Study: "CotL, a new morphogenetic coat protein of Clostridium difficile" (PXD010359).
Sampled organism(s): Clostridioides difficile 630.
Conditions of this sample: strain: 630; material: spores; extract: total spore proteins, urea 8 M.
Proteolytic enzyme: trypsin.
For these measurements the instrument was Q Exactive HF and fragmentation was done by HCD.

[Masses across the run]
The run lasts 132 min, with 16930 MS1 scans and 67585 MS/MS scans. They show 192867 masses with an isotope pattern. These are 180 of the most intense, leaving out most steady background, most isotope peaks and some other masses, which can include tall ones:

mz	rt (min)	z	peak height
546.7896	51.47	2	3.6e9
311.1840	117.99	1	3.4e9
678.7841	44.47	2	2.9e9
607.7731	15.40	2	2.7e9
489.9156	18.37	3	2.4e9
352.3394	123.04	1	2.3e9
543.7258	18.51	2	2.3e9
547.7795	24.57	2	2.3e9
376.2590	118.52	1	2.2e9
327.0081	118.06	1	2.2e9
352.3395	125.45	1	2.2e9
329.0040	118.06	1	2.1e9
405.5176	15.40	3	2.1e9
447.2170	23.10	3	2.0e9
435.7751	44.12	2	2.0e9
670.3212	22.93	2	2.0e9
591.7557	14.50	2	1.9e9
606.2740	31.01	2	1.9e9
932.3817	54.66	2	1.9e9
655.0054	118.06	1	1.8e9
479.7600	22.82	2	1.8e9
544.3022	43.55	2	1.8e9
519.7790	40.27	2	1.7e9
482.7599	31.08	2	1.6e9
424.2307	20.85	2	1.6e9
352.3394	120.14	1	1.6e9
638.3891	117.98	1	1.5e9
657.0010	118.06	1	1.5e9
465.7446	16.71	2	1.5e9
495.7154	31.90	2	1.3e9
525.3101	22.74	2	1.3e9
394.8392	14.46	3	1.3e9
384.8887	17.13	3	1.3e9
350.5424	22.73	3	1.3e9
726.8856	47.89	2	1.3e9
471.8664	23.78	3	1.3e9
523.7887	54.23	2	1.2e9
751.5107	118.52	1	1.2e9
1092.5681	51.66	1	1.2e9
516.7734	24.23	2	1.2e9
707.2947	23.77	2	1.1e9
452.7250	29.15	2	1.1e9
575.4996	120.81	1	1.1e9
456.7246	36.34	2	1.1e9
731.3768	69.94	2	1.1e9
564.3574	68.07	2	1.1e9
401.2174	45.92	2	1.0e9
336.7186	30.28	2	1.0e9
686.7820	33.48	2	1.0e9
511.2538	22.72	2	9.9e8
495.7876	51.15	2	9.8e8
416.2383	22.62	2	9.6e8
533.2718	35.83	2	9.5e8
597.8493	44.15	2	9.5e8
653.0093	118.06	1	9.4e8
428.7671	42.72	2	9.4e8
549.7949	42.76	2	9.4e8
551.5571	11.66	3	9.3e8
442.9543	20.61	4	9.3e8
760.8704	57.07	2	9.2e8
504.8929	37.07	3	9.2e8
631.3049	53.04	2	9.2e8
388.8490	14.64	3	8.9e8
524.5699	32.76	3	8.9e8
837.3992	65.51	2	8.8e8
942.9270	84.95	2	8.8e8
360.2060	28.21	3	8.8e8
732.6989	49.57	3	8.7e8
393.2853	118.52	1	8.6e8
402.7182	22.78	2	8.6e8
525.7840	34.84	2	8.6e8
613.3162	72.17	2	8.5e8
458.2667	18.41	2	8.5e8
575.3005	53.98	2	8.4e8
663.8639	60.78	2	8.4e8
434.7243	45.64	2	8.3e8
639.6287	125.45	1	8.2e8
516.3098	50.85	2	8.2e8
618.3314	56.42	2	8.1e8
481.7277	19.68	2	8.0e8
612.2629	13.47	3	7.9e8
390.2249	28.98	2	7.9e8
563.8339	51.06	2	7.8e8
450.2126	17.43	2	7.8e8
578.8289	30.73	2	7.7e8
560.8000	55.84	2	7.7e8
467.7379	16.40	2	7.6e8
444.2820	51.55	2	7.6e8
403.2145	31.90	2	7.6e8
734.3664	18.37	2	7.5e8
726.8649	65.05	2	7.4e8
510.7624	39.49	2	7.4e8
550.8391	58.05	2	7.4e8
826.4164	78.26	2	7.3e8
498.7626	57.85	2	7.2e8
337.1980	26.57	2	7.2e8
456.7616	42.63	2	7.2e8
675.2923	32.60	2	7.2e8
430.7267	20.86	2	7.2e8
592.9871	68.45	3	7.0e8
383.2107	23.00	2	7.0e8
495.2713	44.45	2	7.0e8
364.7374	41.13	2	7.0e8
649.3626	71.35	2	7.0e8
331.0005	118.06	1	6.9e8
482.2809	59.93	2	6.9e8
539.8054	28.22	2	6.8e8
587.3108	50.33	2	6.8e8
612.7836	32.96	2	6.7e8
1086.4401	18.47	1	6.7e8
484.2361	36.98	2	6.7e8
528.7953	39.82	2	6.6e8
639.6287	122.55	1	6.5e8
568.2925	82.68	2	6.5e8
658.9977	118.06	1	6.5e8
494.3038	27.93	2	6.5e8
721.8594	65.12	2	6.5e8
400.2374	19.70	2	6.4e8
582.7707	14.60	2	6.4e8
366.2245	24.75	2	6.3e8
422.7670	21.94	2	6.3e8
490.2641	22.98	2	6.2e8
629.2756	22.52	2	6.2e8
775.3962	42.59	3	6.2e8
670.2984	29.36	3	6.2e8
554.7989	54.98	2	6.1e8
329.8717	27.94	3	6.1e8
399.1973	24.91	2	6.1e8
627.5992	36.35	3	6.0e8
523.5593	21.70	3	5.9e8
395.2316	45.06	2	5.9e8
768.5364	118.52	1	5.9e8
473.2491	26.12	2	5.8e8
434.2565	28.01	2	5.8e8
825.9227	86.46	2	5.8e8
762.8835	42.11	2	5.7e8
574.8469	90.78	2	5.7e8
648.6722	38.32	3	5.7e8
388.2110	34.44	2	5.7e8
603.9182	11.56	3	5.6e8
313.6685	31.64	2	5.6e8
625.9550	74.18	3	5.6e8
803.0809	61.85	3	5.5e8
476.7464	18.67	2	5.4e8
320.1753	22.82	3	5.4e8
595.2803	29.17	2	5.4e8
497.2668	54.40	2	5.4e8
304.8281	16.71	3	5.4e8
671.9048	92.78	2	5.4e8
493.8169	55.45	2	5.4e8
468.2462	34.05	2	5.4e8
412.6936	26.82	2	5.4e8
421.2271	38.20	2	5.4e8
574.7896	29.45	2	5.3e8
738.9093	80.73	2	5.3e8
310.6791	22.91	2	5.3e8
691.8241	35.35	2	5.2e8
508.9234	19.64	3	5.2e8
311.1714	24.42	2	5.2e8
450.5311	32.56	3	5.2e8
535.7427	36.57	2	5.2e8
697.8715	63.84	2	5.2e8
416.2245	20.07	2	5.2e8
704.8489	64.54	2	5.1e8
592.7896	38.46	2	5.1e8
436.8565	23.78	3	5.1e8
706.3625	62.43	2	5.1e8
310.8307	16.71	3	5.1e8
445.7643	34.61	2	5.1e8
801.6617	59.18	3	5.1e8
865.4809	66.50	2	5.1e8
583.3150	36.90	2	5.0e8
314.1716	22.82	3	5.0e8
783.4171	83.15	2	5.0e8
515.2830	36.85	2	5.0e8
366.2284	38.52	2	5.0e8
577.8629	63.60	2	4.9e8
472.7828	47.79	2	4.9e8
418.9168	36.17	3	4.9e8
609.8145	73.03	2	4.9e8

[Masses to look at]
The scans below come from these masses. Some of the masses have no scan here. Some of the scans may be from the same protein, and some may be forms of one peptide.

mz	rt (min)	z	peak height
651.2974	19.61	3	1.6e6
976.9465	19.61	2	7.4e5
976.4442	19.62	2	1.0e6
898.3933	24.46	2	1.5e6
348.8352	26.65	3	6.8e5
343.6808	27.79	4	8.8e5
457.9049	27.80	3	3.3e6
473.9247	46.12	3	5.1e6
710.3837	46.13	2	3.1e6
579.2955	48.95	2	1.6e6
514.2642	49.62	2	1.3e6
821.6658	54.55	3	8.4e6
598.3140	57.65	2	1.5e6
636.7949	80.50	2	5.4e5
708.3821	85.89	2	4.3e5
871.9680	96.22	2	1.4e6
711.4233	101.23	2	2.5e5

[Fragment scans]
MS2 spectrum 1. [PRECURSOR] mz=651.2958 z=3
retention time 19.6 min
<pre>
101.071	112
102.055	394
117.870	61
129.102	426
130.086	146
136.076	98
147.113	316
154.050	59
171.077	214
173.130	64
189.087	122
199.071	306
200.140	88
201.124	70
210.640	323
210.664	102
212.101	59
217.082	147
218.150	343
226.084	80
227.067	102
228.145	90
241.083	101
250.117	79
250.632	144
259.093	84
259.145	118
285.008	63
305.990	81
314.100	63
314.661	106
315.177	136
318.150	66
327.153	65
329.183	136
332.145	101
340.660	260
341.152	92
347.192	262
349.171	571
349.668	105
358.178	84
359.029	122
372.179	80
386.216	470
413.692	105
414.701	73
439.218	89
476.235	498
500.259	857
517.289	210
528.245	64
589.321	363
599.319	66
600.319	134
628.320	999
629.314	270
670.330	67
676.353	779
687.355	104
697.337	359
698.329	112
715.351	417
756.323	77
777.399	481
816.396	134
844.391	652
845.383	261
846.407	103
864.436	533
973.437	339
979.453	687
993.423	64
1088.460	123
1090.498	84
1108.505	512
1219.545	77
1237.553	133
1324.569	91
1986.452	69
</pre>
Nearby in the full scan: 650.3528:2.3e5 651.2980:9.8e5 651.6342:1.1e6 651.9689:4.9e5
Best hit: RASANQSEEDSTSLEEAK
Est. probability: 0.90
Matched peaks: 147.11: y(1); 218.15: y(2); 347.19: y(3); 476.24: y(4); 589.32: y(5); 676.35: y(6); 777.40: y(7); 864.44: y(8); 979.45: y(9); 1108.51: y(10); 1237.55: y(11); 1324.57: y(12); 228.15: b(2); 315.18: b(3); 386.22: b(4); 500.26: b(5); 250.63: b(5)++; 628.32: b(6); 314.66: b(6)++; 715.35: b(7); 358.18: b(7)++; 844.39: b(8); 973.44: b(9); 1088.46: b(10); 129.10: y(1)-H2O; 130.09: y(1)-NH3; 200.14: y(2)-H2O; 201.12: y(2)-NH3; 329.18: y(3)-H2O; 1090.50: y(10)-H2O; 1219.55: y(11)-H2O; 697.34: b(7)-H2O; 698.33: b(7)-NH3; 349.17: b(7)-H2O++; 349.67: b(7)-NH3++; 413.69: b(8)-H2O++; 600.32: a(6); 687.36: a(7); 816.40: a(8); 171.08: int. ST-H2O; 189.09: int. ST; 199.07: int. SE-H2O; 217.08: int. SE; 241.08: int. EE-H2O; 259.09: int. EE; 372.18: int. LEE; 101.07: immonium Q; 102.06: immonium E

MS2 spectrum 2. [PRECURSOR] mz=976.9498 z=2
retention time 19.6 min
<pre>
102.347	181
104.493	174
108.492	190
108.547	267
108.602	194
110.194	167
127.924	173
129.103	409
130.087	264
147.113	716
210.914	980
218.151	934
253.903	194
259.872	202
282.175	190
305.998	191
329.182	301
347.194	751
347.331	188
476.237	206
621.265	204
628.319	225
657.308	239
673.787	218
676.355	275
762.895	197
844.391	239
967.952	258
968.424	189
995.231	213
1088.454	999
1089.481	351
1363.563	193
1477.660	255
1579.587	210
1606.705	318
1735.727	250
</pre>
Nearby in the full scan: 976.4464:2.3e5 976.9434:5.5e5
Best hit: RASANQSEEDSTSLEEAK at M+1
Est. probability: 0.99
Matched peaks: 147.11: y(1); 218.15: y(2); 347.19: y(3); 476.24: y(4); 676.36: y(6); 628.32: b(6); 844.39: b(8); 1088.45: b(10); 129.10: y(1)-H2O; 130.09: y(1)-NH3; 329.18: y(3)-H2O

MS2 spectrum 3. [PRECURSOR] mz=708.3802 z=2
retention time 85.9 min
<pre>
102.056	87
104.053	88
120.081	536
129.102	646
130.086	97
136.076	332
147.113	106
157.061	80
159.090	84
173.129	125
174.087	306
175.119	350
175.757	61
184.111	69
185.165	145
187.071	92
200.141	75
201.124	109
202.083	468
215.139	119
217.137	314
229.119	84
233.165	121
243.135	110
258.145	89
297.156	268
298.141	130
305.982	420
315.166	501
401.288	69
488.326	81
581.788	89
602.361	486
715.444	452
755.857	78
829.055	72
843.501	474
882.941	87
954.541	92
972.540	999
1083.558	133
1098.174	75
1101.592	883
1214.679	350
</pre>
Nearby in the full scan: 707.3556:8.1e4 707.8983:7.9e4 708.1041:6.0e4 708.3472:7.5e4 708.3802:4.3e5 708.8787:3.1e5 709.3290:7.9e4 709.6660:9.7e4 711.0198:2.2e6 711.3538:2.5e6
Best hit: NSLEEQINSLLR
Est. probability: 0.99
Matched peaks: 175.12: y(1); 401.29: y(3); 488.33: y(4); 602.36: y(5); 715.44: y(6); 843.50: y(7); 972.54: y(8); 1101.59: y(9); 1214.68: y(10); 202.08: b(2); 315.17: b(3); 954.54: y(8)-H2O; 297.16: b(3)-H2O; 298.14: b(3)-NH3; 174.09: a(2); 173.13: int. SL-CO; 201.12: int. SL; 215.14: int. LE-CO; 243.14: int. LE; 102.06: immonium E

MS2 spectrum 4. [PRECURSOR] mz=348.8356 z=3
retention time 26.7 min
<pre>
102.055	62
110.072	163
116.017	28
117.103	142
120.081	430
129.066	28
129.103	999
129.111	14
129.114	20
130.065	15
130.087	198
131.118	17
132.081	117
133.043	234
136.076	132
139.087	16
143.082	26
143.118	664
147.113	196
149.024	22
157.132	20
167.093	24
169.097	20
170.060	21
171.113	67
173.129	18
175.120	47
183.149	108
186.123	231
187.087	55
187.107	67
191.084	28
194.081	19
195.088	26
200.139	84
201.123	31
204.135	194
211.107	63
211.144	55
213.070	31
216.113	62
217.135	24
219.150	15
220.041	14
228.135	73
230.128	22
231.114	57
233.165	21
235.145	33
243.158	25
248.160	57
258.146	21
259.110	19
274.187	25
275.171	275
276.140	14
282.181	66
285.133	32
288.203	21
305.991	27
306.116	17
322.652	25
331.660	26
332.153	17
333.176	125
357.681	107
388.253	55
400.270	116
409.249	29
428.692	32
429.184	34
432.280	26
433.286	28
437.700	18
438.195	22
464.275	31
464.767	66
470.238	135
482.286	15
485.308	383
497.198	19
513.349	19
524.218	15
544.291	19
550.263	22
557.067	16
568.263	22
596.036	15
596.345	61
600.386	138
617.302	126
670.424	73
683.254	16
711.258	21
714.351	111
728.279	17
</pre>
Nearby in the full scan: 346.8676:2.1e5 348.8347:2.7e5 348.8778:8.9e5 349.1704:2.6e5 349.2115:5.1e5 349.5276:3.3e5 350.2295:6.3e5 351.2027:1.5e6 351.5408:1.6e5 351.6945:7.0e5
Best hit: GLC[Carbamidomethyl]PFHGEK
Est. probability: 0.99
Matched peaks: 147.11: y(1); 333.18: y(3); 167.09: y(3)++; 470.24: y(4); 617.30: y(5); 714.35: y(6); 357.68: y(6)++; 437.70: y(7)++; 171.11: b(2); 129.10: y(1)-H2O; 130.09: y(1)-NH3; 258.15: y(2)-H2O; 428.69: y(7)-H2O++; 429.18: y(7)-NH3++; 143.12: a(2); 102.06: immonium E; 110.07: immonium H; 120.08: immonium F; 133.04: immonium C(cam)

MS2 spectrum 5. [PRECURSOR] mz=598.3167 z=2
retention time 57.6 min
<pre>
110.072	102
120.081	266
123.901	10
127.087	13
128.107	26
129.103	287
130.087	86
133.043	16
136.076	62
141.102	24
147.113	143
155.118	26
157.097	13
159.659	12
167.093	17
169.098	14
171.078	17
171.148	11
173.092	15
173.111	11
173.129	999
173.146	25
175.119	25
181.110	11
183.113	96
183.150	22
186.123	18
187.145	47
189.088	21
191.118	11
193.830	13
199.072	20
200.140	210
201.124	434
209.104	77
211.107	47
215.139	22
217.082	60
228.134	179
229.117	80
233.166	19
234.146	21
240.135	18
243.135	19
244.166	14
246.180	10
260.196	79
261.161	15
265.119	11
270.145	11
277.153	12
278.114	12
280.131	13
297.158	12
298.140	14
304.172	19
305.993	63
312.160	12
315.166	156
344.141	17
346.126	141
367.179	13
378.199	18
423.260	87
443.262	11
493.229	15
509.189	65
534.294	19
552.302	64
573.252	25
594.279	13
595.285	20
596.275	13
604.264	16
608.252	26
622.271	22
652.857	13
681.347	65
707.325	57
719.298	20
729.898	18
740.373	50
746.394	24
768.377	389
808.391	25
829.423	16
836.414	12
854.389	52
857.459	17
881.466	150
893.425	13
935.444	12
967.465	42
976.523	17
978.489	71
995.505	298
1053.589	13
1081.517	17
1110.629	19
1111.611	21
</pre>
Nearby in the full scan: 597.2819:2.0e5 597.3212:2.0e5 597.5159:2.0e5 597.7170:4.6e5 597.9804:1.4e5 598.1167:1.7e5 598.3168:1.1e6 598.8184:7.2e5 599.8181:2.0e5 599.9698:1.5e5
Best hit: SLNISEEYLK
Est. probability: 0.99
Matched peaks: 147.11: y(1); 260.20: y(2); 423.26: y(3); 552.30: y(4); 681.35: y(5); 768.38: y(6); 881.47: y(7); 995.51: y(8); 201.12: b(2); 315.17: b(3); 129.10: y(1)-H2O; 130.09: y(1)-NH3; 534.29: y(4)-H2O; 183.11: b(2)-H2O; 297.16: b(3)-H2O; 298.14: b(3)-NH3; 173.13: a(2); 189.09: int. SE-CO; 199.07: int. SE-H2O; 200.14: int. LN-CO; 217.08: int. SE; 228.13: int. LN; 277.15: int. YL; 346.13: int. SEE; 509.19: int. SEEY; 136.08: immonium Y

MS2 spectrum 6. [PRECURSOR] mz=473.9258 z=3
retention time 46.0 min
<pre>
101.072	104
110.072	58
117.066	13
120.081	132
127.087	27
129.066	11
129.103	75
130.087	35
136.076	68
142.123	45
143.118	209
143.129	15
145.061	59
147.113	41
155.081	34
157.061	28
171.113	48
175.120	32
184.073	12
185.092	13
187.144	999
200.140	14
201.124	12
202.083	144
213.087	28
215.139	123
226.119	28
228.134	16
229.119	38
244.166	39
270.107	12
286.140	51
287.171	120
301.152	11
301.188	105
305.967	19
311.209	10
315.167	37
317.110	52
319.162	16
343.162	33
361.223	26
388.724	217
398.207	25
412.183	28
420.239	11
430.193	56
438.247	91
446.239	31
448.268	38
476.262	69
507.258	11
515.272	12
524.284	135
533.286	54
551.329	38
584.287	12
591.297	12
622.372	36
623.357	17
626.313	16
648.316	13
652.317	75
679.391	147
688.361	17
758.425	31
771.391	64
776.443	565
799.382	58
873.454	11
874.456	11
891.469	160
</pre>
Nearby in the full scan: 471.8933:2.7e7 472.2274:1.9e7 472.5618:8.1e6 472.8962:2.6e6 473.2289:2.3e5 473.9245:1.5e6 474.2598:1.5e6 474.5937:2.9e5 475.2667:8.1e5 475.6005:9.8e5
Best hit: TLSGGIDPGALHGPK
Est. probability: 0.99
Matched peaks: 147.11: y(1); 244.17: y(2); 301.19: y(3); 438.25: y(4); 551.33: y(5); 622.37: y(6); 679.39: y(7); 776.44: y(8); 388.72: y(8)++; 891.47: y(9); 446.24: y(9)++; 215.14: b(2); 129.10: y(1)-H2O; 130.09: y(1)-NH3; 420.24: y(4)-H2O; 873.45: y(9)-H2O; 398.21: b(5)-H2O; 626.31: b(7)-H2O; 187.14: a(2); 101.07: int. GA-CO; 117.07: int. SG-CO; 127.09: int. PG-CO; 129.07: int. GA; 143.12: int. GI-CO; 145.06: int. SG; 155.08: int. PG; 171.11: int. GI; 184.07: int. SGG-H2O; 185.09: int. DP-CO; 201.12: int. LS; 202.08: int. SGG; 213.09: int. DP; 226.12: int. PGA; 228.13: int. GGI; 229.12: int. ID; 270.11: int. DPG; 286.14: int. GID; 315.17: int. LSGG; 343.16: int. GGID; 476.26: int. PGALH; 533.29: int. PGALHG; 110.07: immonium H; 874.46: y(9)-H2O isotope

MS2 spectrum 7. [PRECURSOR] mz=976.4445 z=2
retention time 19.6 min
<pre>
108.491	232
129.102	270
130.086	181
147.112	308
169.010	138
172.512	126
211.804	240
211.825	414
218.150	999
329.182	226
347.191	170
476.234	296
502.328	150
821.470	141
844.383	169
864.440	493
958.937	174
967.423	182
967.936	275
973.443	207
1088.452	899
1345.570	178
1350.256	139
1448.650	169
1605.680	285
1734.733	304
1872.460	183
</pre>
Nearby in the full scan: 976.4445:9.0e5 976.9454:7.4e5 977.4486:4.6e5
The same neutral mass as scan 1, in a different charge state and at about the same time. Shared peaks include scan 1's b(8), b(9), b(10), y(1), y(2), y(3), y(4) and y(8).
Best hit: RASANQSEEDSTSLEEAK
Est. probability: 0.90
Matched peaks: 147.11: y(1); 218.15: y(2); 347.19: y(3); 476.23: y(4); 864.44: y(8); 844.38: b(8); 973.44: b(9); 1088.45: b(10); 1605.68: b(15); 1734.73: b(16); 129.10: y(1)-H2O; 130.09: y(1)-NH3; 329.18: y(3)-H2O; 1345.57: b(13)-H2O; 967.42: parent-H2O++; 967.94: parent-NH3++

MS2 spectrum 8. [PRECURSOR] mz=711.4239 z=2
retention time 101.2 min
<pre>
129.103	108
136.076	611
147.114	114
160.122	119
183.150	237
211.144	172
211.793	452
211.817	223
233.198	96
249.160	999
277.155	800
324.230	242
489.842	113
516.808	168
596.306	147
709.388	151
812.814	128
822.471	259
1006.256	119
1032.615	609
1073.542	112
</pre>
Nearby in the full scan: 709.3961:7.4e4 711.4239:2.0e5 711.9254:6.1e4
Best hit: YLLPLLIAYTGGK
Est. probability: 0.98
Matched peaks: 147.11: y(1); 596.31: y(6); 709.39: y(7); 822.47: y(8); 1032.62: y(10); 516.81: y(10)++; 277.16: b(2); 129.10: y(1)-H2O; 249.16: a(2); 183.15: int. LP-CO; 211.14: int. LP; 324.23: int. LLP; 136.08: immonium Y

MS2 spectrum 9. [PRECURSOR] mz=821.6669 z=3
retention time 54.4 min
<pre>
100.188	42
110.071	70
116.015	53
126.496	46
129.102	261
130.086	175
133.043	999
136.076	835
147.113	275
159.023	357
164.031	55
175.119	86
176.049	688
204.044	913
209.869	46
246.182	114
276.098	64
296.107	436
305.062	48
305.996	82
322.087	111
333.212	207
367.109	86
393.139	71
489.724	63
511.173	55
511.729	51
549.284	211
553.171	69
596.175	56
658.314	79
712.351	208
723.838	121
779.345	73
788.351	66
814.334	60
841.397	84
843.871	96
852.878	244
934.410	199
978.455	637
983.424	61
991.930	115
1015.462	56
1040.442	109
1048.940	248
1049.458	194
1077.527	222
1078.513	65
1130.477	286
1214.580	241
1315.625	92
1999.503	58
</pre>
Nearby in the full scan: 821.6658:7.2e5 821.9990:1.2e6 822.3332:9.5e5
Best hit: unknown

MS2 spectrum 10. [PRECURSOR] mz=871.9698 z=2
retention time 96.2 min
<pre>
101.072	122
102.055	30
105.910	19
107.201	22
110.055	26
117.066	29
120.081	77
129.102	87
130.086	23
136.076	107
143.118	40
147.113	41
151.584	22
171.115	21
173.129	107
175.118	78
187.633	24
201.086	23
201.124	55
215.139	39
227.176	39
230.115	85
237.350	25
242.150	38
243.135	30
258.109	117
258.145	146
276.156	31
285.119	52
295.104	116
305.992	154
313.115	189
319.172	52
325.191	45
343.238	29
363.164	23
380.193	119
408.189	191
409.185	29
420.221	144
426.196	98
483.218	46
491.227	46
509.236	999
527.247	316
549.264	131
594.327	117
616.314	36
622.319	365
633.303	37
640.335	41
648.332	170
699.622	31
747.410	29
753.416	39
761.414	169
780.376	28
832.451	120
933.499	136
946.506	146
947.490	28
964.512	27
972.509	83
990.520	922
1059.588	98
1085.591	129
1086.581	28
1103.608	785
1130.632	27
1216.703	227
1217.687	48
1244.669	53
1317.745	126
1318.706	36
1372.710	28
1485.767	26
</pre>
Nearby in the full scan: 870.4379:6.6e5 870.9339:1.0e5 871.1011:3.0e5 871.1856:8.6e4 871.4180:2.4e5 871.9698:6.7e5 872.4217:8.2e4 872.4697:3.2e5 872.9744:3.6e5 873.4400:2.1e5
Best hit: [Gln->pyro-Glu]-QGGSLTILGTALVETGSR
Est. probability: 0.99
Matched peaks: 175.12: y(1); 319.17: y(3); 420.22: y(4); 549.26: y(5); 648.33: y(6); 761.41: y(7); 832.45: y(8); 933.50: y(9); 990.52: y(10); 1103.61: y(11); 1216.70: y(12); 1317.75: y(13); 313.12: b(4); 426.20: b(5); 527.25: b(6); 640.34: b(7); 753.42: b(8); 972.51: y(10)-H2O; 1085.59: y(11)-H2O; 1086.58: y(11)-NH3; 295.10: b(4)-H2O; 408.19: b(5)-H2O; 509.24: b(6)-H2O; 622.32: b(7)-H2O; 964.51: b(11)-H2O; 285.12: a(4); 143.12: int. LG-CO; 171.12: int. LG; 173.13: int. SL-CO; 201.12: int. SL; 215.14: int. LT; 227.18: int. IL; 230.12: int. GTA; 258.15: int. GSL; 101.07: immonium Q; 102.06: immonium E

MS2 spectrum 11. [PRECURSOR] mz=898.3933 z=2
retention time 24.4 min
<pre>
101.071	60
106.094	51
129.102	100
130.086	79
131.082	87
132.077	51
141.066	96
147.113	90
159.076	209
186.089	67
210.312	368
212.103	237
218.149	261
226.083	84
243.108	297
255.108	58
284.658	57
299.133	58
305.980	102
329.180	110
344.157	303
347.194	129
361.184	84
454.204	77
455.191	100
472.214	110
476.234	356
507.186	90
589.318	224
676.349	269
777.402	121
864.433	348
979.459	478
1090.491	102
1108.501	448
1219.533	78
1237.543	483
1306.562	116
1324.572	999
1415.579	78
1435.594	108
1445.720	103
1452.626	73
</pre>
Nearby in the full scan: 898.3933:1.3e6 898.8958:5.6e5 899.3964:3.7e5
Against scan 1, this peptide measures about 156.09 Da lighter. Recurring here: that scan's y(5), y(6), y(7), y(8), y(9), y(10), y(11) and y(12). Shifted by that mass: scan 1's b(5) to 344.16 (b(4) here), b(6) to 472.21 (b(5) here).
Best hit: ASANQSEEDSTSLEEAK
Est. probability: 0.99
Matched peaks: 147.11: y(1); 218.15: y(2); 347.19: y(3); 476.23: y(4); 589.32: y(5); 676.35: y(6); 777.40: y(7); 864.43: y(8); 979.46: y(9); 1108.50: y(10); 1237.54: y(11); 1324.57: y(12); 1452.63: y(13); 159.08: b(2); 344.16: b(4); 472.21: b(5); 129.10: y(1)-H2O; 130.09: y(1)-NH3; 329.18: y(3)-H2O; 1090.49: y(10)-H2O; 1219.53: y(11)-H2O; 1306.56: y(12)-H2O; 1435.59: y(13)-NH3; 141.07: b(2)-H2O; 212.10: b(3)-H2O; 454.20: b(5)-H2O; 455.19: b(5)-NH3; 131.08: a(2); 186.09: int. AN; 243.11: int. NQ; 101.07: immonium Q

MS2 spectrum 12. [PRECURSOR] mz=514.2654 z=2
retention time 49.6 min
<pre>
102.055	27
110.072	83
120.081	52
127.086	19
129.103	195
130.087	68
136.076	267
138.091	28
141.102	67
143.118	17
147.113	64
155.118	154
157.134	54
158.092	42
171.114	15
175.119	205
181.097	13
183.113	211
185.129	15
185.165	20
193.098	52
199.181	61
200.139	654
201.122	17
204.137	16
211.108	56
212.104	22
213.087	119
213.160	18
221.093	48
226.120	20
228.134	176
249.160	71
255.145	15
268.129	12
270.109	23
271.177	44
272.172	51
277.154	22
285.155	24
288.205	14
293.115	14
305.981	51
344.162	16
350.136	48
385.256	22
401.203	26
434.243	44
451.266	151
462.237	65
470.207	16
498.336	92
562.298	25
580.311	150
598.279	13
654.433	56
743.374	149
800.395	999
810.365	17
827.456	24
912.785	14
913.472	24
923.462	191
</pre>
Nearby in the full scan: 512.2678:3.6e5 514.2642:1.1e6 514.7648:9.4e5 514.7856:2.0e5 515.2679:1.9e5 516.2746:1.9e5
Best hit: NLGYEYLR
Est. probability: 0.99
Matched peaks: 175.12: y(1); 288.21: y(2); 451.27: y(3); 580.31: y(4); 743.37: y(5); 800.40: y(6); 913.47: y(7); 228.13: b(2); 285.16: b(3); 158.09: y(1)-NH3; 271.18: y(2)-NH3; 434.24: y(3)-NH3; 562.30: y(4)-H2O; 211.11: b(2)-NH3; 268.13: b(3)-NH3; 200.14: a(2); 143.12: int. LG-CO; 171.11: int. LG; 193.10: int. GY-CO; 221.09: int. GY; 249.16: int. YL-CO; 277.15: int. YL; 293.12: int. YE; 350.14: int. GYE; 102.06: immonium E; 136.08: immonium Y

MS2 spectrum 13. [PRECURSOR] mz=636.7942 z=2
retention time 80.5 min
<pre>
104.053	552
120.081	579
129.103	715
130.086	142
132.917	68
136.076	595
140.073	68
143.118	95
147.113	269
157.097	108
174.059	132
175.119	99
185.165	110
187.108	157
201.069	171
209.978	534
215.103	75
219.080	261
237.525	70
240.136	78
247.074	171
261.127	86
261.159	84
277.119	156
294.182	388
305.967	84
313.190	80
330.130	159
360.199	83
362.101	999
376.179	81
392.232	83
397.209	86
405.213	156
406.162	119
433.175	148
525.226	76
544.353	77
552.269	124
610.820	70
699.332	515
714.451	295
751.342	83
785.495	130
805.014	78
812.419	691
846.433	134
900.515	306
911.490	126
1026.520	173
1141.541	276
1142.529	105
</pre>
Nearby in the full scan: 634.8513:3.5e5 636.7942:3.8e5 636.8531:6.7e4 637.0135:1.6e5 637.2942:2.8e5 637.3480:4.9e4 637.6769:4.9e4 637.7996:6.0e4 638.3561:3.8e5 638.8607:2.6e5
Best hit: MDDVIFEEFK
Est. probability: 0.99
Matched peaks: 147.11: y(1); 294.18: y(2); 552.27: y(4); 699.33: y(5); 812.42: y(6); 911.49: y(7); 1026.52: y(8); 1141.54: y(9); 247.07: b(2); 362.10: b(3); 129.10: y(1)-H2O; 130.09: y(1)-NH3; 405.21: y(3)-H2O; 219.08: a(2); 187.11: int. DV-CO; 215.10: int. DV; 261.16: int. IF; 277.12: int. FE; 330.13: int. DDV; 406.16: int. FEE; 104.05: immonium M; 120.08: immonium F

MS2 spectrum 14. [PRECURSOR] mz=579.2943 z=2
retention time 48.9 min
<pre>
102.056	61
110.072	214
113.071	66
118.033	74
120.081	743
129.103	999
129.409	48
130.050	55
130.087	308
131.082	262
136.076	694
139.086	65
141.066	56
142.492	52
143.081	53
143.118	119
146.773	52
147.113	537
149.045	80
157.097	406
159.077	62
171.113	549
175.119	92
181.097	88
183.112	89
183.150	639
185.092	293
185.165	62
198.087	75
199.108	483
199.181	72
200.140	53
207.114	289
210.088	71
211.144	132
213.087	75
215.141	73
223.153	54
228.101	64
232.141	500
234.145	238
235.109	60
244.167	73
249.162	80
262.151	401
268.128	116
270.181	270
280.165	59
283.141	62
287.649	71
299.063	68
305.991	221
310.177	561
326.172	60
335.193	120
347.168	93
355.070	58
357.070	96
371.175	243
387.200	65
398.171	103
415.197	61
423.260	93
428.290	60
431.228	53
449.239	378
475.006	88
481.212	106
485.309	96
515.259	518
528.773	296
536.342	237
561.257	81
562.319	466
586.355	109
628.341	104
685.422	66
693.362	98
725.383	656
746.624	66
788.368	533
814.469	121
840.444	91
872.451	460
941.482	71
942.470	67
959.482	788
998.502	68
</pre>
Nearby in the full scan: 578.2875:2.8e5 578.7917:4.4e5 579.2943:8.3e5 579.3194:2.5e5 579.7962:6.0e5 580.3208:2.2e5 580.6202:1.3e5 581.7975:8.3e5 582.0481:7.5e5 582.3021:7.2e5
Best hit: TPSFYINTSK
Est. probability: 0.99
Matched peaks: 147.11: y(1); 234.15: y(2); 335.19: y(3); 449.24: y(4); 562.32: y(5); 725.38: y(6); 872.45: y(7); 959.48: y(8); 528.77: y(9)++; 199.11: b(2); 129.10: y(1)-H2O; 130.09: y(1)-NH3; 431.23: y(4)-H2O; 941.48: y(8)-H2O; 181.10: b(2)-H2O; 268.13: b(3)-H2O; 415.20: b(4)-H2O; 171.11: a(2); 157.10: int. PS-CO; 185.09: int. PS; 207.11: int. SF-CO; 235.11: int. SF; 398.17: int. SFY; 120.08: immonium F; 136.08: immonium Y

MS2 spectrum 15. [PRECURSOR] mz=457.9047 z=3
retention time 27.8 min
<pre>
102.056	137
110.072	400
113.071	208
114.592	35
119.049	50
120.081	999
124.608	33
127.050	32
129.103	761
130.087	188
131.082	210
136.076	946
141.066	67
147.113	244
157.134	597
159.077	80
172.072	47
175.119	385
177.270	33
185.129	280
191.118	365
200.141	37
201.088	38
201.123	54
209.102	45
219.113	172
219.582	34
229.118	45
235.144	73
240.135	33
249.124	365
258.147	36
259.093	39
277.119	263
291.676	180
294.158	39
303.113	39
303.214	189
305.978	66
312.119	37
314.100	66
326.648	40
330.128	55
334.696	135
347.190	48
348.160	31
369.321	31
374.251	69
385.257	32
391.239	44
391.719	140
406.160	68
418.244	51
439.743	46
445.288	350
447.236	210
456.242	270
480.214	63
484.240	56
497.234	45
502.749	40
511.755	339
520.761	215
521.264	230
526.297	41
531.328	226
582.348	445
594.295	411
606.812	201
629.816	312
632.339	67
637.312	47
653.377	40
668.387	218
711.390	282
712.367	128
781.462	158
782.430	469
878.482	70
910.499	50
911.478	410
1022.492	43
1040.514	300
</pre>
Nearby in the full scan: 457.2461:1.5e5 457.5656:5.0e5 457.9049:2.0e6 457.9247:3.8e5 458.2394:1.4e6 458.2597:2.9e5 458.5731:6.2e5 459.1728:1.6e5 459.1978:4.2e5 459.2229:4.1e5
Best hit: GTGNMELHLDRK at M+1
Est. probability: 0.90
Matched peaks: 147.11: y(1); 303.21: y(2); 418.24: y(3); 531.33: y(4); 668.39: y(5); 334.70: y(5)++; 781.46: y(6); 391.24: y(6)++; 910.50: y(7); 606.81: y(10)++; 159.08: b(2); 129.10: y(1)-H2O; 130.09: y(1)-NH3; 141.07: b(2)-H2O; 131.08: a(2); 102.06: immonium E; 110.07: immonium H

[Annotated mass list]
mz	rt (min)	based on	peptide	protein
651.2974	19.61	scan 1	RASANQSEEDSTSLEEAK	mtlA
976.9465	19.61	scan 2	RASANQSEEDSTSLEEAK at M+1	mtlA
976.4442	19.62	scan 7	RASANQSEEDSTSLEEAK	mtlA
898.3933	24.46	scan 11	ASANQSEEDSTSLEEAK	mtlA
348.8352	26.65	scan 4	GLC[Carbamidomethyl]PFHGEK	dnaG
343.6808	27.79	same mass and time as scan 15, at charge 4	GTGNMELHLDRK at M+1	rho
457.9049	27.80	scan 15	GTGNMELHLDRK at M+1	rho
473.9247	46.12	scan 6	TLSGGIDPGALHGPK	rho
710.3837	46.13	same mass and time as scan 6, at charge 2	TLSGGIDPGALHGPK	rho
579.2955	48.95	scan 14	TPSFYINTSK	dnaG
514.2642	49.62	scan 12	NLGYEYLR	dnaG
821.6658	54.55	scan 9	unlabelled	-
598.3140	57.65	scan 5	SLNISEEYLK	dnaG
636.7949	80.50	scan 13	MDDVIFEEFK	rho
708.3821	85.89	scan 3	NSLEEQINSLLR	dnaG
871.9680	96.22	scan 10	[Gln->pyro-Glu]-QGGSLTILGTALVETGSR	rho
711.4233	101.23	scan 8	YLLPLLIAYTGGK	mtlA

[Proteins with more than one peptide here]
- Scans 1, 2, 7, 8 and 11: 3 peptides of PTS system mannitol-specific EIICB component (mtlA, Q185K8). These scans cover residues 62-74 and 340-357 of its 474 residues.
- Scans 3, 4, 5, 12 and 14: 5 peptides of DNA primase (dnaG, Q18BX2). These scans cover residues 36-54, 133-140, 513-522 and 550-561 of its 596 residues.
- Scans 6, 10, 13 and 15: 4 peptides of Transcription termination factor Rho (rho, Q180Y6). These scans cover residues 394-408 and 419-458 of its 529 residues.